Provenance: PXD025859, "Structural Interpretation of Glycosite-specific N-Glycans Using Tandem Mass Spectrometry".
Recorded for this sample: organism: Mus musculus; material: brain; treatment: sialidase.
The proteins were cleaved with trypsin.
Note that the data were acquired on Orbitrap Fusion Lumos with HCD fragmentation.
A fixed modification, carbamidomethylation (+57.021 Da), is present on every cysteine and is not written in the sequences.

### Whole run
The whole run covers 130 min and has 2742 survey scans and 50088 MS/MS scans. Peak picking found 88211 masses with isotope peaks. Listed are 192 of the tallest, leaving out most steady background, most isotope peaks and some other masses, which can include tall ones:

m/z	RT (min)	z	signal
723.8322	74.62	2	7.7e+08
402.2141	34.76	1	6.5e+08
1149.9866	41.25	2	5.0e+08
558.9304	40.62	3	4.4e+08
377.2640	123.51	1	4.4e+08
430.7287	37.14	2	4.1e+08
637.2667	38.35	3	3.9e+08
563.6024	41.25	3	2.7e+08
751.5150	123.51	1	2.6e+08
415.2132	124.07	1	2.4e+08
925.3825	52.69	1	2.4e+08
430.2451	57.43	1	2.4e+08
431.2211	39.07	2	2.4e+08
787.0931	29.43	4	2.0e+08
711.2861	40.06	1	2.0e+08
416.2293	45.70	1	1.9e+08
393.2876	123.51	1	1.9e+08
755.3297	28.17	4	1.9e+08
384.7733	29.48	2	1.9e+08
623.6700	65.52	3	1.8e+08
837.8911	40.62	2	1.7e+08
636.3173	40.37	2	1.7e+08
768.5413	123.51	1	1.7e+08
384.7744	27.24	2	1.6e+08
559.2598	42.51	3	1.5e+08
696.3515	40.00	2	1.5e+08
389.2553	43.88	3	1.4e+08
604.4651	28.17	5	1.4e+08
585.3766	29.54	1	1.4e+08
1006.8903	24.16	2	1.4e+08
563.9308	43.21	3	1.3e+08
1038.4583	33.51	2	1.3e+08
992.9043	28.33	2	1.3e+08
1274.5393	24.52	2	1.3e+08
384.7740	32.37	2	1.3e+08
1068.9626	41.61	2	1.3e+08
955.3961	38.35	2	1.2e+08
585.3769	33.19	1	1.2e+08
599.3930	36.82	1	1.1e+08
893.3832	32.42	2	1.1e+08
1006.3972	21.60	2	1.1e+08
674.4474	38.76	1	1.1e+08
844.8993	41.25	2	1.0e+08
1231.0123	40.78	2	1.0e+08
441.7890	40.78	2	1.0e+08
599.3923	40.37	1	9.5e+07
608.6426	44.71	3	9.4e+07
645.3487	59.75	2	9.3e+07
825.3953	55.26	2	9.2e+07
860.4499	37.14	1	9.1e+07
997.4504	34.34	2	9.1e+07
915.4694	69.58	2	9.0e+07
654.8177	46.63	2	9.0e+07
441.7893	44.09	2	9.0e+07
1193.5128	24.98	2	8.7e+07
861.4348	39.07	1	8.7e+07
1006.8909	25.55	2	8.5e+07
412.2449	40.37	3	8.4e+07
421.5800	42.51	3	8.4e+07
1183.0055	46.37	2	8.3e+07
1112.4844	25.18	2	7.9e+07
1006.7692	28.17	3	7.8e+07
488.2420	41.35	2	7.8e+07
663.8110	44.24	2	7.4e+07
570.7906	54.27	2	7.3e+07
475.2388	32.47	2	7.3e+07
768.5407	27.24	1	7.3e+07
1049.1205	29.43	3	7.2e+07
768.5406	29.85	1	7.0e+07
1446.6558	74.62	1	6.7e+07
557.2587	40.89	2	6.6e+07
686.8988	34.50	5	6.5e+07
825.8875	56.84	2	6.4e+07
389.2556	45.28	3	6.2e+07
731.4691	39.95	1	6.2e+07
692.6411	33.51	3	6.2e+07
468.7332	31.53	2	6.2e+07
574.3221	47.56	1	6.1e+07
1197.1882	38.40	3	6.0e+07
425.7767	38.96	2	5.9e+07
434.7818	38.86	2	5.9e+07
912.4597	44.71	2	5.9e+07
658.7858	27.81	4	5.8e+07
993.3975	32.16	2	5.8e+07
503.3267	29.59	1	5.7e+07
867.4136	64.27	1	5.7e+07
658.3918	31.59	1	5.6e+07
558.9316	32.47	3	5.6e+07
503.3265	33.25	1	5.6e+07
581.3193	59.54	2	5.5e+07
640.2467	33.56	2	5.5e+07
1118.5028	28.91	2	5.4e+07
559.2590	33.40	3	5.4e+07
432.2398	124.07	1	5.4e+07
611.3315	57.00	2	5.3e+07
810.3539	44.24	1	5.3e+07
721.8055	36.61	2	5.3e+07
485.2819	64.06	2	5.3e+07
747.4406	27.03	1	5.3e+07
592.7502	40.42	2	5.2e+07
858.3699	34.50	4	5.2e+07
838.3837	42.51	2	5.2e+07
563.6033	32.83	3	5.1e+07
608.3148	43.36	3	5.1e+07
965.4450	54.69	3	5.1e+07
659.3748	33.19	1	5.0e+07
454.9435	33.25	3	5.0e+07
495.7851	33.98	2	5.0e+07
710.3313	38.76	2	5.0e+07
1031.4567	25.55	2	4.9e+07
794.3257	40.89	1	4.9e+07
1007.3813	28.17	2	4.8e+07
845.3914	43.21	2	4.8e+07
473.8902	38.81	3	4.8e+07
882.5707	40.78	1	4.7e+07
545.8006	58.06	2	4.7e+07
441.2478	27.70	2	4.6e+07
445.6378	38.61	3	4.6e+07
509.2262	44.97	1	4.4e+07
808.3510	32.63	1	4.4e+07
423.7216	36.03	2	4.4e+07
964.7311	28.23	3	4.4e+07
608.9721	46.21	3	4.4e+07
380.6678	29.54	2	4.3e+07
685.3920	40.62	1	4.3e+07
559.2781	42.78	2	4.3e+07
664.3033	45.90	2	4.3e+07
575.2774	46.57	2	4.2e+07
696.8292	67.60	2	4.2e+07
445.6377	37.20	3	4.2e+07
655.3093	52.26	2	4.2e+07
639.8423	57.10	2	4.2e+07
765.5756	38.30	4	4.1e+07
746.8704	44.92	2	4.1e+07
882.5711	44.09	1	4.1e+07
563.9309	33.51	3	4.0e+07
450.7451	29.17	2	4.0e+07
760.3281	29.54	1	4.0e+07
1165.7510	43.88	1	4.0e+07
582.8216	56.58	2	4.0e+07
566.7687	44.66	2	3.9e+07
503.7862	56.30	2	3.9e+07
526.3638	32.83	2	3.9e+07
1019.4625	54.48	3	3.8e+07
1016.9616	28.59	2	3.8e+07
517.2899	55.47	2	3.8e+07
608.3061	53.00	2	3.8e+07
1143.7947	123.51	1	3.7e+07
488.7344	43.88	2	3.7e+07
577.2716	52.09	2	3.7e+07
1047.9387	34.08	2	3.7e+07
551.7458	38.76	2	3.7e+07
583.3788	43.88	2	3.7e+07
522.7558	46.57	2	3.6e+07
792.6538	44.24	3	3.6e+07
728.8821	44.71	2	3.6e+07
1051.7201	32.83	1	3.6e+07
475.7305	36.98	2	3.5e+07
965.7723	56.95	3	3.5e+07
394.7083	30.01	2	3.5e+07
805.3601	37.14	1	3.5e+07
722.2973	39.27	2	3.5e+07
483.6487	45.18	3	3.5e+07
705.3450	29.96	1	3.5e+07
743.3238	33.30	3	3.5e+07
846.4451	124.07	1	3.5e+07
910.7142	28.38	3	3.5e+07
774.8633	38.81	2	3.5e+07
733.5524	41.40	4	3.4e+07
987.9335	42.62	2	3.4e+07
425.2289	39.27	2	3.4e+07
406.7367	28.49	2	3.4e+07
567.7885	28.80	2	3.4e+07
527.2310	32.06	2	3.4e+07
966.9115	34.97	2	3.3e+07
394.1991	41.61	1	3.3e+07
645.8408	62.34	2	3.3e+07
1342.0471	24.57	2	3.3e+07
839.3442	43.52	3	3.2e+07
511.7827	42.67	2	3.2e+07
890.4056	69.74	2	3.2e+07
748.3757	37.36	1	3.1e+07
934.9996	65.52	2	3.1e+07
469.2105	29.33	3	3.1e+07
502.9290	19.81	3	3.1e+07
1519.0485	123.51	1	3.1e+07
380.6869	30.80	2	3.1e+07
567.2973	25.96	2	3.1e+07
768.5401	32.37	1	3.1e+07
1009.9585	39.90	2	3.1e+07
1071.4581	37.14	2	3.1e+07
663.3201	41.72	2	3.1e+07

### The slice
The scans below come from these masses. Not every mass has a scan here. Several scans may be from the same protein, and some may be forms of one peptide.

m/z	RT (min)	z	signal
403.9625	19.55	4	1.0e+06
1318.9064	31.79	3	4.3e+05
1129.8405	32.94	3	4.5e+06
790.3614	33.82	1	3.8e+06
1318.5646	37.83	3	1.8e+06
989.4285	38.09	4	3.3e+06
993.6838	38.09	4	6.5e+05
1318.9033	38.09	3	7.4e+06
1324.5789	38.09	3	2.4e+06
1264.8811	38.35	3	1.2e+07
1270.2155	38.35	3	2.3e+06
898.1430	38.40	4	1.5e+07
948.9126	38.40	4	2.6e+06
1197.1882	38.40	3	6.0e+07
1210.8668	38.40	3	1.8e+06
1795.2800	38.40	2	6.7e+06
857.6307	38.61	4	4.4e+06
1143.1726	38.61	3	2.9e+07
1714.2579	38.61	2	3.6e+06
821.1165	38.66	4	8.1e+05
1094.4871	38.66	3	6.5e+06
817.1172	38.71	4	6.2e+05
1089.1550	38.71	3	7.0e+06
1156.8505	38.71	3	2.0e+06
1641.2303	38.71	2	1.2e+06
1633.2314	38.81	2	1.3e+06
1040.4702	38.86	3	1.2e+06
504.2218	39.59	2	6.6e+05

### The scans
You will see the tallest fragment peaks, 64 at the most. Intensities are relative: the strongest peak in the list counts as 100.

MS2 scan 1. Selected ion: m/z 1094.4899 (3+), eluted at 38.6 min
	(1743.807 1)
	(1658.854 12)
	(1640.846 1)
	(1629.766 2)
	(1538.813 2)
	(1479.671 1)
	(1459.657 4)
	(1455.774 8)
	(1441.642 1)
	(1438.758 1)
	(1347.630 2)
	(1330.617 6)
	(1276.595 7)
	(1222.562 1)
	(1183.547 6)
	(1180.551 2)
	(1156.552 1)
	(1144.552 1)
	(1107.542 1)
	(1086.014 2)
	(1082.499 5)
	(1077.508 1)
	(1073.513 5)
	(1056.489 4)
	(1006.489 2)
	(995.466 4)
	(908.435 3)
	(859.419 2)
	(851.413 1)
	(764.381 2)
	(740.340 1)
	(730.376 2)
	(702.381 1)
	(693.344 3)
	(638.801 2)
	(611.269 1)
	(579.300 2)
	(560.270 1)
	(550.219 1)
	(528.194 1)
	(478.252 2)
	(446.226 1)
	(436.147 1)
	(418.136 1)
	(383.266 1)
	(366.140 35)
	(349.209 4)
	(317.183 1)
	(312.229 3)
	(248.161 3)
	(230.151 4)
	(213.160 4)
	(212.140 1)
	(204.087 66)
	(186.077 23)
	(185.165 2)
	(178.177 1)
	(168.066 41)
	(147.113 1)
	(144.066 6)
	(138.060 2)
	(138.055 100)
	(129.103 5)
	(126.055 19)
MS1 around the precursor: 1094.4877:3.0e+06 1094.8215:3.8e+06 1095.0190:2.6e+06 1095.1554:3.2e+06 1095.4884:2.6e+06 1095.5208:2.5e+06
Explained peaks: {"y(1) +K": 147.113, "y(2) +T": 248.161, "y(3) +T": 349.209, "y(10)": 1073.513, "y(11) +A": 1144.552, "b(2) +VL": 213.160, "b(3) +V": 312.229, "b(4) +A": 383.266, "y(1)-H2O": 129.103, "y(2)-H2O": 230.151, "y(4)-NH3": 446.226, "y(10)-NH3": 1056.489, "a(2)": 185.165, "ox HexNAc fragment": 138.055, "ox HexNAc fragment": 144.066, "ox HexNAc-2H2O": 168.066, "ox HexNAc-H2O": 186.077, "ox HexNAc": 204.087, "ox HexHexNAc": 366.140, "ox Hex2HexNAc": 528.194, "Y0": 1455.774, "Y1": 1658.854, "internal PPSEEA": 611.269}
Candidate: VLVAPPSEEANTTK plus an N-glycan near 1826 Da; its composition is open, good

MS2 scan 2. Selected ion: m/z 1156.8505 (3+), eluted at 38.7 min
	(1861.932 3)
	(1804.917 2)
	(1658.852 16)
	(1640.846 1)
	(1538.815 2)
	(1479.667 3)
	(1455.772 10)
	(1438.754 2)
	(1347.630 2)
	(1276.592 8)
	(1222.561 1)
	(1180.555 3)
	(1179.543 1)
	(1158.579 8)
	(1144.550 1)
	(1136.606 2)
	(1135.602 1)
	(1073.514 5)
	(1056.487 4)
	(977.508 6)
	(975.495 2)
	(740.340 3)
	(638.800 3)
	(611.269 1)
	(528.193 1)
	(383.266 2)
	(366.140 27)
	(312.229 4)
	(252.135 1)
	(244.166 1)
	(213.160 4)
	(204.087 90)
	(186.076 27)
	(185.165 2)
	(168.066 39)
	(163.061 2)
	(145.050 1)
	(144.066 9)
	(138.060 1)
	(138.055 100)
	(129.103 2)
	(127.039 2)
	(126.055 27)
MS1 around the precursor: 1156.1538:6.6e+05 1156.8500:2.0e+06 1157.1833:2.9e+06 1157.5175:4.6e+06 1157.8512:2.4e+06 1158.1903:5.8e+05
Explained peaks: {"y(10)": 1073.514, "y(11) +A": 1144.550, "b(2) +VL": 213.160, "b(3) +V": 312.229, "b(4) +A": 383.266, "y(1)-H2O": 129.103, "y(10)-NH3": 1056.487, "a(2)": 185.165, "ox HexNAc fragment": 138.055, "ox HexNAc fragment": 144.066, "ox HexNAc-2H2O": 168.066, "ox HexNAc-H2O": 186.076, "ox HexNAc": 204.087, "ox HexHexNAc": 366.140, "ox Hex2HexNAc": 528.193, "Y0": 1455.772, "Y1": 1658.852, "Y1+Fuc": 1804.917, "Y2": 1861.932, "internal PPSEEA": 611.269}
Candidate: VLVAPPSEEAN[Glycan:HexNAc6Hex4Fuc1]TTK, good

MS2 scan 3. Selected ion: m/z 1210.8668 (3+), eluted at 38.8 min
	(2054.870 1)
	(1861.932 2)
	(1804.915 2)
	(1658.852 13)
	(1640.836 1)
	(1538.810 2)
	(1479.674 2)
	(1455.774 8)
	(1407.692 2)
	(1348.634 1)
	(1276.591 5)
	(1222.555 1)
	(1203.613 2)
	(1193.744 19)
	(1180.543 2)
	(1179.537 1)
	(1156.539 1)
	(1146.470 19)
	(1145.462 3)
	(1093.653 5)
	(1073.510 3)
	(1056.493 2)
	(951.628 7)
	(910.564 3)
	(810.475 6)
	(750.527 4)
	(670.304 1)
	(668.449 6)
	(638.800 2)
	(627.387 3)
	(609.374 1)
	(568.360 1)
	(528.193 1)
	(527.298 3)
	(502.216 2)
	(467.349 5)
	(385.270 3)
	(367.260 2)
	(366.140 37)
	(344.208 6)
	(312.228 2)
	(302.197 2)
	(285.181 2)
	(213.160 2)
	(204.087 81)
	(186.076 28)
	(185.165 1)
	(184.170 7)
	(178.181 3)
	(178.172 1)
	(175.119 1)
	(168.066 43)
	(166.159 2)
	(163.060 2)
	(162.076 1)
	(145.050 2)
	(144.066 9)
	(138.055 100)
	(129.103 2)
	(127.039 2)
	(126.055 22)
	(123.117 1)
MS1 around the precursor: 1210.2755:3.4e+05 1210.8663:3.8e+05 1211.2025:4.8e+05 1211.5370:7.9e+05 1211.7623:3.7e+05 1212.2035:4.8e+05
Explained peaks: {"y(10)": 1073.510, "b(2) +VL": 213.160, "b(3) +V": 312.228, "y(1)-H2O": 129.103, "y(10)-NH3": 1056.493, "a(2)": 185.165, "ox HexNAc fragment": 138.055, "ox HexNAc fragment": 144.066, "ox HexNAc-2H2O": 168.066, "ox HexNAc-H2O": 186.076, "ox HexNAc": 204.087, "ox HexHexNAc": 366.140, "ox Hex2HexNAc": 528.193, "Y0": 1455.774, "Y1": 1658.852, "Y1+Fuc": 1804.915, "Y2": 1861.932}
Candidate: VLVAPPSEEAN[Glycan:HexNAc6Hex5Fuc1]TTK, good

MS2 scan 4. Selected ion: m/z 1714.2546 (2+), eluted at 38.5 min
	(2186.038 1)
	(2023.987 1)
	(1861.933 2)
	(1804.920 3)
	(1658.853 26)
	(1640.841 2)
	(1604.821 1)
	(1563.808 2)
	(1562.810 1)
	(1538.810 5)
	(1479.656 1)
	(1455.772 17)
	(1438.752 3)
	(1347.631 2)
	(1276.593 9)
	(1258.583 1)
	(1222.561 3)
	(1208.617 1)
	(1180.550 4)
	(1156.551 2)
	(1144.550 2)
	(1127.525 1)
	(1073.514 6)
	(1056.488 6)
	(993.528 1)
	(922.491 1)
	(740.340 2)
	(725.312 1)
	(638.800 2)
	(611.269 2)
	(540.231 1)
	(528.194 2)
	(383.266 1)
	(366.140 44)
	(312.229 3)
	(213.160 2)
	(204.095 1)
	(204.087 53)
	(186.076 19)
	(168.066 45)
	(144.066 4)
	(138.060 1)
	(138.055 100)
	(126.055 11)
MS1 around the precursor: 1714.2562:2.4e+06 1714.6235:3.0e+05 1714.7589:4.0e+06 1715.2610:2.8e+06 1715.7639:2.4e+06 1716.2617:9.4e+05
Explained peaks: {"y(10)": 1073.514, "y(11) +A": 1144.550, "b(2) +VL": 213.160, "b(3) +V": 312.229, "b(4) +A": 383.266, "b(9)": 922.491, "b(10) +A": 993.528, "b(12) +NT": 1208.617, "y(10)-NH3": 1056.488, "y(11)-NH3": 1127.525, "ox HexNAc fragment": 138.055, "ox HexNAc fragment": 144.066, "ox HexNAc-2H2O": 168.066, "ox HexNAc-H2O": 186.076, "ox HexNAc": 204.087, "ox HexHexNAc": 366.140, "ox Hex2HexNAc": 528.194, "Y0": 1455.772, "Y1": 1658.853, "Y1+Fuc": 1804.920, "Y2": 1861.933, "Y3": 2023.987, "Y4": 2186.038, "internal PPSEE": 540.231, "internal PPSEEA": 611.269}
Candidate: VLVAPPSEEAN[Glycan:HexNAc5Hex5Fuc1]TTK, good

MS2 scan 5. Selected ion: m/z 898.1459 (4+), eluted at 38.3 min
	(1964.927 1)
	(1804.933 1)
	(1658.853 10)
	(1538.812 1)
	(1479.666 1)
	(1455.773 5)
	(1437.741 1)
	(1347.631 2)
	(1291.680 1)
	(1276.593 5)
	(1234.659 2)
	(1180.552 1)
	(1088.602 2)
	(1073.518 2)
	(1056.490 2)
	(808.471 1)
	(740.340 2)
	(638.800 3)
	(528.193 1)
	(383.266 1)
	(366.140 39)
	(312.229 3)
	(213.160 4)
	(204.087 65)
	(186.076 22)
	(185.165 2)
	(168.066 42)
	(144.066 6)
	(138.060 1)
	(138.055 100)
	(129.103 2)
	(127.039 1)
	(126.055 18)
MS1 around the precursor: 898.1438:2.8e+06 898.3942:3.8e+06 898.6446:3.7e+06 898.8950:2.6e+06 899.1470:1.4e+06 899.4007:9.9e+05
Explained peaks: {"y(10)": 1073.518, "b(2) +VL": 213.160, "b(3) +V": 312.229, "b(4) +A": 383.266, "y(1)-H2O": 129.103, "y(10)-NH3": 1056.490, "a(2)": 185.165, "ox HexNAc fragment": 138.055, "ox HexNAc fragment": 144.066, "ox HexNAc-2H2O": 168.066, "ox HexNAc-H2O": 186.076, "ox HexNAc": 204.087, "ox HexHexNAc": 366.140, "ox Hex2HexNAc": 528.193, "Y0": 1455.773, "Y1": 1658.853, "Y1+Fuc": 1804.933}
Candidate: VLVAPPSEEAN[Glycan:HexNAc5Hex6Fuc1]TTK, good

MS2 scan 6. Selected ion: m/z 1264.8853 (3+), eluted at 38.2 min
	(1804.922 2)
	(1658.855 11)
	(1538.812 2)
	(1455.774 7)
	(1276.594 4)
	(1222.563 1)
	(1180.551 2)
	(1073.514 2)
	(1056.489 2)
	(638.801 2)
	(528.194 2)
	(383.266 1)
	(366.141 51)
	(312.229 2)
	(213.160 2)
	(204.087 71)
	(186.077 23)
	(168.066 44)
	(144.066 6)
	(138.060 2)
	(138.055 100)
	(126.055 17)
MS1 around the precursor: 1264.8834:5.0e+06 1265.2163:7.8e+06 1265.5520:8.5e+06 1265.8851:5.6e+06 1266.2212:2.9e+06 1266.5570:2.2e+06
Explained peaks: {"y(10)": 1073.514, "b(2) +VL": 213.160, "b(3) +V": 312.229, "b(4) +A": 383.266, "y(10)-NH3": 1056.489, "ox HexNAc fragment": 138.055, "ox HexNAc fragment": 144.066, "ox HexNAc-2H2O": 168.066, "ox HexNAc-H2O": 186.077, "ox HexNAc": 204.087, "ox HexHexNAc": 366.141, "ox Hex2HexNAc": 528.194, "Y0": 1455.774, "Y1": 1658.855, "Y1+Fuc": 1804.922}
Candidate: VLVAPPSEEAN[Glycan:HexNAc6Hex6Fuc1]TTK, good

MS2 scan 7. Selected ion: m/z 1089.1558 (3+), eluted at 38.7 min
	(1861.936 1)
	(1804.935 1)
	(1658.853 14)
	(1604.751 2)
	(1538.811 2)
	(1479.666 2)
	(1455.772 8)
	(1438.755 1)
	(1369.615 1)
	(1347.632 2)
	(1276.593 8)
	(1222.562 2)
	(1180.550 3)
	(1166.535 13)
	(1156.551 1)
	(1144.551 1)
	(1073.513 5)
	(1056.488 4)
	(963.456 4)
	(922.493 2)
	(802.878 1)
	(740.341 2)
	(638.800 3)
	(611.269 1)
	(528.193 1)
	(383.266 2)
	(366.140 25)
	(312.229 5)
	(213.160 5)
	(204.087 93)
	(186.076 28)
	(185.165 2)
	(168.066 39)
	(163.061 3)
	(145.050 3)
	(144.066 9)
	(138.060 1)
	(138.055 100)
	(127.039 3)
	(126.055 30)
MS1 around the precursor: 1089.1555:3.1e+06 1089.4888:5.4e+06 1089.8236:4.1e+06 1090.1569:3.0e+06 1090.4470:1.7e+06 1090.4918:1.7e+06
Explained peaks: {"y(10)": 1073.513, "y(11) +A": 1144.551, "b(2) +VL": 213.160, "b(3) +V": 312.229, "b(4) +A": 383.266, "b(9)": 922.493, "y(10)-NH3": 1056.488, "a(2)": 185.165, "ox HexNAc fragment": 138.055, "ox HexNAc fragment": 144.066, "ox HexNAc-2H2O": 168.066, "ox HexNAc-H2O": 186.076, "ox HexNAc": 204.087, "ox HexHexNAc": 366.140, "ox Hex2HexNAc": 528.193, "Y0": 1455.772, "Y1": 1658.853, "Y2": 1861.936, "internal PPSEEA": 611.269}
Candidate: VLVAPPSEEANTTK with an N-glycan of about 1810 Da, composition not settled, good

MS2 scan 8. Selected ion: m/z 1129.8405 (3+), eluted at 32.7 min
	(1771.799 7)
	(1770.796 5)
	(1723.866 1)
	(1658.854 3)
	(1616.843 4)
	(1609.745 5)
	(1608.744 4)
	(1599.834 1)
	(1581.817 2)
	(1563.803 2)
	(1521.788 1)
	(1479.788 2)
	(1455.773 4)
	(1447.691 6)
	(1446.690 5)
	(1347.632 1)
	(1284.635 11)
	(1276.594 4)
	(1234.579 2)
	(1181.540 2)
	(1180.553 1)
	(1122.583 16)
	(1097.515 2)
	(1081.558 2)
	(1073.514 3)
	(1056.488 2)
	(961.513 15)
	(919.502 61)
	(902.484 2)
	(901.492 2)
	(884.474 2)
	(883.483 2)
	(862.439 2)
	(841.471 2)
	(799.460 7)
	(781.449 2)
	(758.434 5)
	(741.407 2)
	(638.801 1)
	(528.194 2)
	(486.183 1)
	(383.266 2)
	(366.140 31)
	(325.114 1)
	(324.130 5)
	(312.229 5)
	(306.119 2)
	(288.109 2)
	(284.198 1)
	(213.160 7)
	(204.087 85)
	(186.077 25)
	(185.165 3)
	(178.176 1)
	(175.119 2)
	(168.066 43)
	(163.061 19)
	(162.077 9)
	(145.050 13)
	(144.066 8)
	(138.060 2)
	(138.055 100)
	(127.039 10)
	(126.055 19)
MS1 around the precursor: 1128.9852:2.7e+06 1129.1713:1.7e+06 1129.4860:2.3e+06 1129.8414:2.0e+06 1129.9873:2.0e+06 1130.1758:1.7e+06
Explained peaks: {"y(10)": 1073.514, "b(2) +VL": 213.160, "b(3) +V": 312.229, "b(4) +A": 383.266, "y(10)-NH3": 1056.488, "a(2)": 185.165, "ox HexNAc fragment": 138.055, "ox HexNAc fragment": 144.066, "ox HexNAc-2H2O": 168.066, "ox HexNAc-H2O": 186.077, "ox HexNAc": 204.087, "ox HexHexNAc": 366.140, "ox Hex2HexNAc": 528.194, "Y0": 1455.773, "Y1": 1658.854, "internal LVA": 284.198}
Candidate: VLVAPPSEEANTTK with an N-glycan of about 1931 Da, composition not settled, taking the precursor as the M+1 isotope peak, good

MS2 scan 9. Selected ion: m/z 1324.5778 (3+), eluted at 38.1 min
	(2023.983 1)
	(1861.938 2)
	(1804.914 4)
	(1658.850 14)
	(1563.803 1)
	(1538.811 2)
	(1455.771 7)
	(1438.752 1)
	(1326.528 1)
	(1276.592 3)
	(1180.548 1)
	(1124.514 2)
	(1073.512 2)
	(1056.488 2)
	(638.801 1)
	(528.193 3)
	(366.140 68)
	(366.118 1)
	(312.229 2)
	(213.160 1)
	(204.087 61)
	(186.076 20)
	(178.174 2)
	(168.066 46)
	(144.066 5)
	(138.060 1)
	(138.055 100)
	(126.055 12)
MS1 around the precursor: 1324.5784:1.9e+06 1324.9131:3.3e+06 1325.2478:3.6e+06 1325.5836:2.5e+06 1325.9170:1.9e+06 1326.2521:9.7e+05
Explained peaks: {"y(10)": 1073.512, "b(2) +VL": 213.160, "b(3) +V": 312.229, "y(10)-NH3": 1056.488, "ox HexNAc fragment": 138.055, "ox HexNAc fragment": 144.066, "ox HexNAc-2H2O": 168.066, "ox HexNAc-H2O": 186.076, "ox HexNAc": 204.087, "ox HexHexNAc": 366.140, "ox Hex2HexNAc": 528.193, "Y0": 1455.771, "Y1": 1658.850, "Y2": 1861.938, "Y3": 2023.983}
Candidate: VLVAPPSEEANTTK with an N-glycan of about 2515 Da, composition not settled, taking the precursor as the M+1 isotope peak, good

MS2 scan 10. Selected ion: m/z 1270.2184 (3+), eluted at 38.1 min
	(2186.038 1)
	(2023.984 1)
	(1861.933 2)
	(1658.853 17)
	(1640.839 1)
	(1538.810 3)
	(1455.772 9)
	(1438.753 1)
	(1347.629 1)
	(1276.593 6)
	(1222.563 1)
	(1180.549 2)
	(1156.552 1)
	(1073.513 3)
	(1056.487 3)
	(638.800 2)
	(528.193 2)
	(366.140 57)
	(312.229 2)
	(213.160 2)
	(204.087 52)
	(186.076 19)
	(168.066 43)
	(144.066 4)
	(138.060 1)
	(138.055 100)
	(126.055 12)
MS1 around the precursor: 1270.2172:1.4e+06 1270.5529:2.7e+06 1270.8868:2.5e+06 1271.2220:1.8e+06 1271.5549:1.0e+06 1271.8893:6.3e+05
Explained peaks: {"y(10)": 1073.513, "b(2) +VL": 213.160, "b(3) +V": 312.229, "y(10)-NH3": 1056.487, "ox HexNAc fragment": 138.055, "ox HexNAc fragment": 144.066, "ox HexNAc-2H2O": 168.066, "ox HexNAc-H2O": 186.076, "ox HexNAc": 204.087, "ox HexHexNAc": 366.140, "ox Hex2HexNAc": 528.193, "Y0": 1455.772, "Y1": 1658.853, "Y2": 1861.933, "Y3": 2023.984, "Y4": 2186.038}
Candidate: VLVAPPSEEAN[Glycan:HexNAc6Hex7]TTK, good

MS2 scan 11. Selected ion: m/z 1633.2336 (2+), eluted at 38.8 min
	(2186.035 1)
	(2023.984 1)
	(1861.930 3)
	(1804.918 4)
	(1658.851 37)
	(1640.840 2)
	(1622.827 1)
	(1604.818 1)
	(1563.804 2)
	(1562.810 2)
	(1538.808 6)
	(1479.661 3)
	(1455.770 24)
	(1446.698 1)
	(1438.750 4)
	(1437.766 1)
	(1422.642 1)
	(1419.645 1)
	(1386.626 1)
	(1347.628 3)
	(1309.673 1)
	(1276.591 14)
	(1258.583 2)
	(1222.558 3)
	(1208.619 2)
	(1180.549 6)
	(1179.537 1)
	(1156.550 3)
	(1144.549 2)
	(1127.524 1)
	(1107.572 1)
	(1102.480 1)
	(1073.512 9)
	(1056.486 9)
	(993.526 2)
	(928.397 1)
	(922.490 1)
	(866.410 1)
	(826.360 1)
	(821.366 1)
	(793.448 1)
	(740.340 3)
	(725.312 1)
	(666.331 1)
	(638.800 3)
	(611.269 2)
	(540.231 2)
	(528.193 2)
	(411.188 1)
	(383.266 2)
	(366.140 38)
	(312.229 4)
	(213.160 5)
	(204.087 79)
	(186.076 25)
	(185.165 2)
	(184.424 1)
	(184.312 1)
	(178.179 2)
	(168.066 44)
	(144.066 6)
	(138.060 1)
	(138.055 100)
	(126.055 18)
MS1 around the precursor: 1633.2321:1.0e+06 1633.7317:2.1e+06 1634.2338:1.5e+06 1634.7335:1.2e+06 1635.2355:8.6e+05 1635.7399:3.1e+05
Explained peaks: {"y(10)": 1073.512, "y(11) +A": 1144.549, "b(2) +VL": 213.160, "b(3) +V": 312.229, "b(4) +A": 383.266, "b(8)": 793.448, "b(9) +E": 922.490, "b(10) +A": 993.526, "b(11) +N": 1107.572, "b(12) +T": 1208.619, "b(13) +T": 1309.673, "y(10)-NH3": 1056.486, "y(11)-NH3": 1127.524, "a(2)": 185.165, "ox HexNAc fragment": 138.055, "ox HexNAc fragment": 144.066, "ox HexNAc-2H2O": 168.066, "ox HexNAc-H2O": 186.076, "ox HexNAc": 204.087, "ox HexHexNAc": 366.140, "ox Hex2HexNAc": 528.193, "Y0": 1455.770, "Y1": 1658.851, "Y1+Fuc": 1804.918, "Y2": 1861.930, "Y3": 2023.984, "Y4": 2186.035, "internal PPSE": 411.188, "internal PPSEE": 540.231, "internal PPSEEA": 611.269}
Candidate: VLVAPPSEEANTTK plus an N-glycan near 1810 Da; its composition is open, good

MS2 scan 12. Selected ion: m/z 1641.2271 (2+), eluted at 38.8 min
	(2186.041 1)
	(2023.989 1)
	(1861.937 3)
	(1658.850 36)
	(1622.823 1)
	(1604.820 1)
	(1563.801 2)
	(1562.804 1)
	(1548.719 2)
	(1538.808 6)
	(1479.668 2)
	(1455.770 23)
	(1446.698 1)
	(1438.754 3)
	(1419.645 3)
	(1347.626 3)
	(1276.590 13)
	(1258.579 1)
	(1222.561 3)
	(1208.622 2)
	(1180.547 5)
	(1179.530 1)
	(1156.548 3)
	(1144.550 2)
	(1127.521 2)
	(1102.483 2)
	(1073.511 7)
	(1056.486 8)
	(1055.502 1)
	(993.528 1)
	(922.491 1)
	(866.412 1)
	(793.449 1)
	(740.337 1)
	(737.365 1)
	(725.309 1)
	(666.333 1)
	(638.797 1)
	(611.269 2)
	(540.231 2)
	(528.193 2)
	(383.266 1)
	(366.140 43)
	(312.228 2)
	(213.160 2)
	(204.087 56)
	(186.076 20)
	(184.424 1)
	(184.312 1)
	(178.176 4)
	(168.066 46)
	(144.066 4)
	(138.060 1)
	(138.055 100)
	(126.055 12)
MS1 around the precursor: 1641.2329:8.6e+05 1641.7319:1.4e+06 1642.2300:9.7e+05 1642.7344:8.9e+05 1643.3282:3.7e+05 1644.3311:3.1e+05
Explained peaks: {"y(10)": 1073.511, "y(11) +A": 1144.550, "b(2) +VL": 213.160, "b(3) +V": 312.228, "b(4) +A": 383.266, "b(8)": 793.449, "b(9) +E": 922.491, "b(10) +A": 993.528, "b(12) +NT": 1208.622, "y(10)-H2O": 1055.502, "y(10)-NH3": 1056.486, "y(11)-NH3": 1127.521, "ox HexNAc fragment": 138.055, "ox HexNAc fragment": 144.066, "ox HexNAc-2H2O": 168.066, "ox HexNAc-H2O": 186.076, "ox HexNAc": 204.087, "ox HexHexNAc": 366.140, "ox Hex2HexNAc": 528.193, "Y0": 1455.770, "Y1": 1658.850, "Y2": 1861.937, "Y3": 2023.989, "Y4": 2186.041, "internal PPSEE": 540.231, "internal PPSEEA": 611.269}
Candidate: VLVAPPSEEAN[Glycan:HexNAc5Hex5]TTK, good

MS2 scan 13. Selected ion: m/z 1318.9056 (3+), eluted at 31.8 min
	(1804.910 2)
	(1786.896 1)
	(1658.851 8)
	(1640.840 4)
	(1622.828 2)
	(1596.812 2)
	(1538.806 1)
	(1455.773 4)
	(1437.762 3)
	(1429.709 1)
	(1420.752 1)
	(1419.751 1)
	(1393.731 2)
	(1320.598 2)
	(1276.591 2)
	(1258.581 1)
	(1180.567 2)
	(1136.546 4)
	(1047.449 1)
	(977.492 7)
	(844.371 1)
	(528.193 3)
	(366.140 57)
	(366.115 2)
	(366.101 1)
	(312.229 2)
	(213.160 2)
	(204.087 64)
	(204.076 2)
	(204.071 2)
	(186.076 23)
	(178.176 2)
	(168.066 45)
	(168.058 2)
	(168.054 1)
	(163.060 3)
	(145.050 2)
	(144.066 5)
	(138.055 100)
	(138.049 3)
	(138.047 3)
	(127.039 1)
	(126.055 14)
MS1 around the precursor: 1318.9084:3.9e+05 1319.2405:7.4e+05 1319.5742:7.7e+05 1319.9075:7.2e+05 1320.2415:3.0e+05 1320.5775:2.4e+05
Explained peaks: none made
Candidate: unassigned

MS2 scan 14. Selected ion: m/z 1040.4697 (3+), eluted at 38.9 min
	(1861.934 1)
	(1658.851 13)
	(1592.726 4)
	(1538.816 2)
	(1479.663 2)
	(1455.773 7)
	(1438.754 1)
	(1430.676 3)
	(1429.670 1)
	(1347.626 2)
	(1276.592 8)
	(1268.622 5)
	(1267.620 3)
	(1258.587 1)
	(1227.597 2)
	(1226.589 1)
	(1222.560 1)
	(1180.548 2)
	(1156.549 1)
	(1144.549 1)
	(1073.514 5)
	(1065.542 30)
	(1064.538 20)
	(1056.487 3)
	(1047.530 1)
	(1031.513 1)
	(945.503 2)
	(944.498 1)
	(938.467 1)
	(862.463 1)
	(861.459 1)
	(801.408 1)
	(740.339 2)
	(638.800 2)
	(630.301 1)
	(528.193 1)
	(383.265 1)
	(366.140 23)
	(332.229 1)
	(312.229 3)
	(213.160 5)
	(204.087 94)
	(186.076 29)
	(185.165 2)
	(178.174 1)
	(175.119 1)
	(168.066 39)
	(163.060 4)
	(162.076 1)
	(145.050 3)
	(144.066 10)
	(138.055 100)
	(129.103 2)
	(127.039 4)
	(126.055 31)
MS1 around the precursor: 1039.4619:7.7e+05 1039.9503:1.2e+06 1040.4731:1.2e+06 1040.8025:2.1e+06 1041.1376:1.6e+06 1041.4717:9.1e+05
Explained peaks: {"y(10)": 1073.514, "y(11) +A": 1144.549, "b(2) +VL": 213.160, "b(3) +V": 312.229, "b(4) +A": 383.265, "y(1)-H2O": 129.103, "y(10)-NH3": 1056.487, "y(12)-NH3": 1226.589, "a(2)": 185.165, "ox HexNAc fragment": 138.055, "ox HexNAc fragment": 144.066, "ox HexNAc-2H2O": 168.066, "ox HexNAc-H2O": 186.076, "ox HexNAc": 204.087, "ox HexHexNAc": 366.140, "ox Hex2HexNAc": 528.193, "Y0": 1455.773, "Y1": 1658.851, "Y2": 1861.934}
Candidate: VLVAPPSEEAN[Glycan:HexNAc5Hex4]TTK, good

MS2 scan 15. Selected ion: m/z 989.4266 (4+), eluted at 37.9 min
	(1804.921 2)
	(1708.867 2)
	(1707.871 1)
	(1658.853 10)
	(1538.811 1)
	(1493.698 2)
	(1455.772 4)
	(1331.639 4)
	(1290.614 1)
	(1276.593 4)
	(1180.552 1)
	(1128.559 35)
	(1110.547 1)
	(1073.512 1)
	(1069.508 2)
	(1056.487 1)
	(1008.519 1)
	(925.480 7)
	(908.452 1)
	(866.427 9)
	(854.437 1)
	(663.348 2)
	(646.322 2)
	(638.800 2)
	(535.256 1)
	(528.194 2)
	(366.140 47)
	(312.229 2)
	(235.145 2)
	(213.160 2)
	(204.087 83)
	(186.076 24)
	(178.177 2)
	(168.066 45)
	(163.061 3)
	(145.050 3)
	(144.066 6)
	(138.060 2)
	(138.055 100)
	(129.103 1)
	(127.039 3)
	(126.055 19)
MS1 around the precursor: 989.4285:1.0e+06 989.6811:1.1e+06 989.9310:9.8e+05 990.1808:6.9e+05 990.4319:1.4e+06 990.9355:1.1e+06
Explained peaks: {"y(10)": 1073.512, "b(2) +VL": 213.160, "b(3) +V": 312.229, "y(1)-H2O": 129.103, "y(10)-NH3": 1056.487, "ox HexNAc fragment": 138.055, "ox HexNAc fragment": 144.066, "ox HexNAc-2H2O": 168.066, "ox HexNAc-H2O": 186.076, "ox HexNAc": 204.087, "ox HexHexNAc": 366.140, "ox Hex2HexNAc": 528.194, "Y0": 1455.772, "Y1": 1658.853, "Y1+Fuc": 1804.921}
Candidate: VLVAPPSEEAN[Glycan:HexNAc6Hex7Fuc1]TTK, good

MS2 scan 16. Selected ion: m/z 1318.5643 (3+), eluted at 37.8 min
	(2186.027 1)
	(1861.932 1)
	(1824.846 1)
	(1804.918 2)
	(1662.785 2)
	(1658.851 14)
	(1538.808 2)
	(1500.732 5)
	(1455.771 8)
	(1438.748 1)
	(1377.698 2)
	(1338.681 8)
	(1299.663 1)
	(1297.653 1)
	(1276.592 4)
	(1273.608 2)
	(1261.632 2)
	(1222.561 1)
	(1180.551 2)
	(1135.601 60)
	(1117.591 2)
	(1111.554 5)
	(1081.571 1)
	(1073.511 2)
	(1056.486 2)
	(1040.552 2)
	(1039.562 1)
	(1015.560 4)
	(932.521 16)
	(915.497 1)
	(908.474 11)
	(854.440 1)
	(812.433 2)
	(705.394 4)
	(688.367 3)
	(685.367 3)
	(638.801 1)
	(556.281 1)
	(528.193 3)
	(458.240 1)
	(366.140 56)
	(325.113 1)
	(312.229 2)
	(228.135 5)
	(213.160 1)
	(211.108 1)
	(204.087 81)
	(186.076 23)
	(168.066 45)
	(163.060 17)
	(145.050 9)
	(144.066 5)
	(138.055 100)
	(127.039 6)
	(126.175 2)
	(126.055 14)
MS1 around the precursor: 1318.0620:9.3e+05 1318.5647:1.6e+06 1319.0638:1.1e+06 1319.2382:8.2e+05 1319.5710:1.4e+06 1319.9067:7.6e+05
Explained peaks: {"y(10)": 1073.511, "b(2) +VL": 213.160, "b(3) +V": 312.229, "y(10)-NH3": 1056.486, "y(13)-H2O": 1338.681, "ox HexNAc fragment": 138.055, "ox HexNAc fragment": 144.066, "ox HexNAc-2H2O": 168.066, "ox HexNAc-H2O": 186.076, "ox HexNAc": 204.087, "ox HexHexNAc": 366.140, "ox Hex2HexNAc": 528.193, "Y0": 1455.771, "Y1": 1658.851, "Y1+Fuc": 1804.918, "Y2": 1861.932, "Y4": 2186.027}
Candidate: VLVAPPSEEANTTK carrying about 2497 Da of N-glycan of unsettled composition, taking the precursor as the M+1 isotope peak, good

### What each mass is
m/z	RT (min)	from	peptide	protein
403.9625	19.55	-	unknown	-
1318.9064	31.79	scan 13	unknown	-
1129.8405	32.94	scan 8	VLVAPPSEEANTTK carrying about 1931 Da of N-glycan of unsettled composition, taking the precursor as the M+1 isotope peak	Slc1a2
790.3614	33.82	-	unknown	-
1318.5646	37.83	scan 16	VLVAPPSEEANTTK plus an N-glycan near 2497 Da; its composition is open, taking the precursor as the M+1 isotope peak	Slc1a2
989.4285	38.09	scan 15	VLVAPPSEEAN[Glycan:HexNAc6Hex7Fuc1]TTK	Slc1a2
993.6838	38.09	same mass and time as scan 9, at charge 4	VLVAPPSEEANTTK, glycosylated (about 2515 Da of glycan, composition uncertain), taking the precursor as the M+1 isotope peak	Slc1a2
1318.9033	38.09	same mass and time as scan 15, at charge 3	VLVAPPSEEAN[Glycan:HexNAc6Hex7Fuc1]TTK	Slc1a2
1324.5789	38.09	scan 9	VLVAPPSEEANTTK carrying about 2515 Da of N-glycan of unsettled composition, taking the precursor as the M+1 isotope peak	Slc1a2
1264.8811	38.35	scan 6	VLVAPPSEEAN[Glycan:HexNAc6Hex6Fuc1]TTK	Slc1a2
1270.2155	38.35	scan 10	VLVAPPSEEAN[Glycan:HexNAc6Hex7]TTK	Slc1a2
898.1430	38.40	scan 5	VLVAPPSEEAN[Glycan:HexNAc5Hex6Fuc1]TTK	Slc1a2
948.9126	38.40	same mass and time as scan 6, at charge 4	VLVAPPSEEAN[Glycan:HexNAc6Hex6Fuc1]TTK	Slc1a2
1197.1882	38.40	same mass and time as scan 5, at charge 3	VLVAPPSEEAN[Glycan:HexNAc5Hex6Fuc1]TTK	Slc1a2
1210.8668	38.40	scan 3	VLVAPPSEEAN[Glycan:HexNAc6Hex5Fuc1]TTK	Slc1a2
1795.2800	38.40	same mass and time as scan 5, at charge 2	VLVAPPSEEAN[Glycan:HexNAc5Hex6Fuc1]TTK	Slc1a2
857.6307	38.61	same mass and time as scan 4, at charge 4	VLVAPPSEEAN[Glycan:HexNAc5Hex5Fuc1]TTK	Slc1a2
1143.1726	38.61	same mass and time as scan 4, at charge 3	VLVAPPSEEAN[Glycan:HexNAc5Hex5Fuc1]TTK	Slc1a2
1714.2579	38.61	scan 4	VLVAPPSEEAN[Glycan:HexNAc5Hex5Fuc1]TTK	Slc1a2
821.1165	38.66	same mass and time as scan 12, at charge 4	VLVAPPSEEAN[Glycan:HexNAc5Hex5]TTK	Slc1a2
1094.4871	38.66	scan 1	VLVAPPSEEANTTK with an N-glycan of about 1826 Da, composition not settled	Slc1a2
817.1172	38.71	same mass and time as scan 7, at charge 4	VLVAPPSEEANTTK plus an N-glycan near 1810 Da; its composition is open	Slc1a2
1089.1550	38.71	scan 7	VLVAPPSEEANTTK plus an N-glycan near 1810 Da; its composition is open	Slc1a2
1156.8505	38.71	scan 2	VLVAPPSEEAN[Glycan:HexNAc6Hex4Fuc1]TTK	Slc1a2
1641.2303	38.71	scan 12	VLVAPPSEEAN[Glycan:HexNAc5Hex5]TTK	Slc1a2
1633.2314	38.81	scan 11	VLVAPPSEEANTTK with an N-glycan of about 1810 Da, composition not settled	Slc1a2
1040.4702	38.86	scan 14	VLVAPPSEEAN[Glycan:HexNAc5Hex4]TTK	Slc1a2
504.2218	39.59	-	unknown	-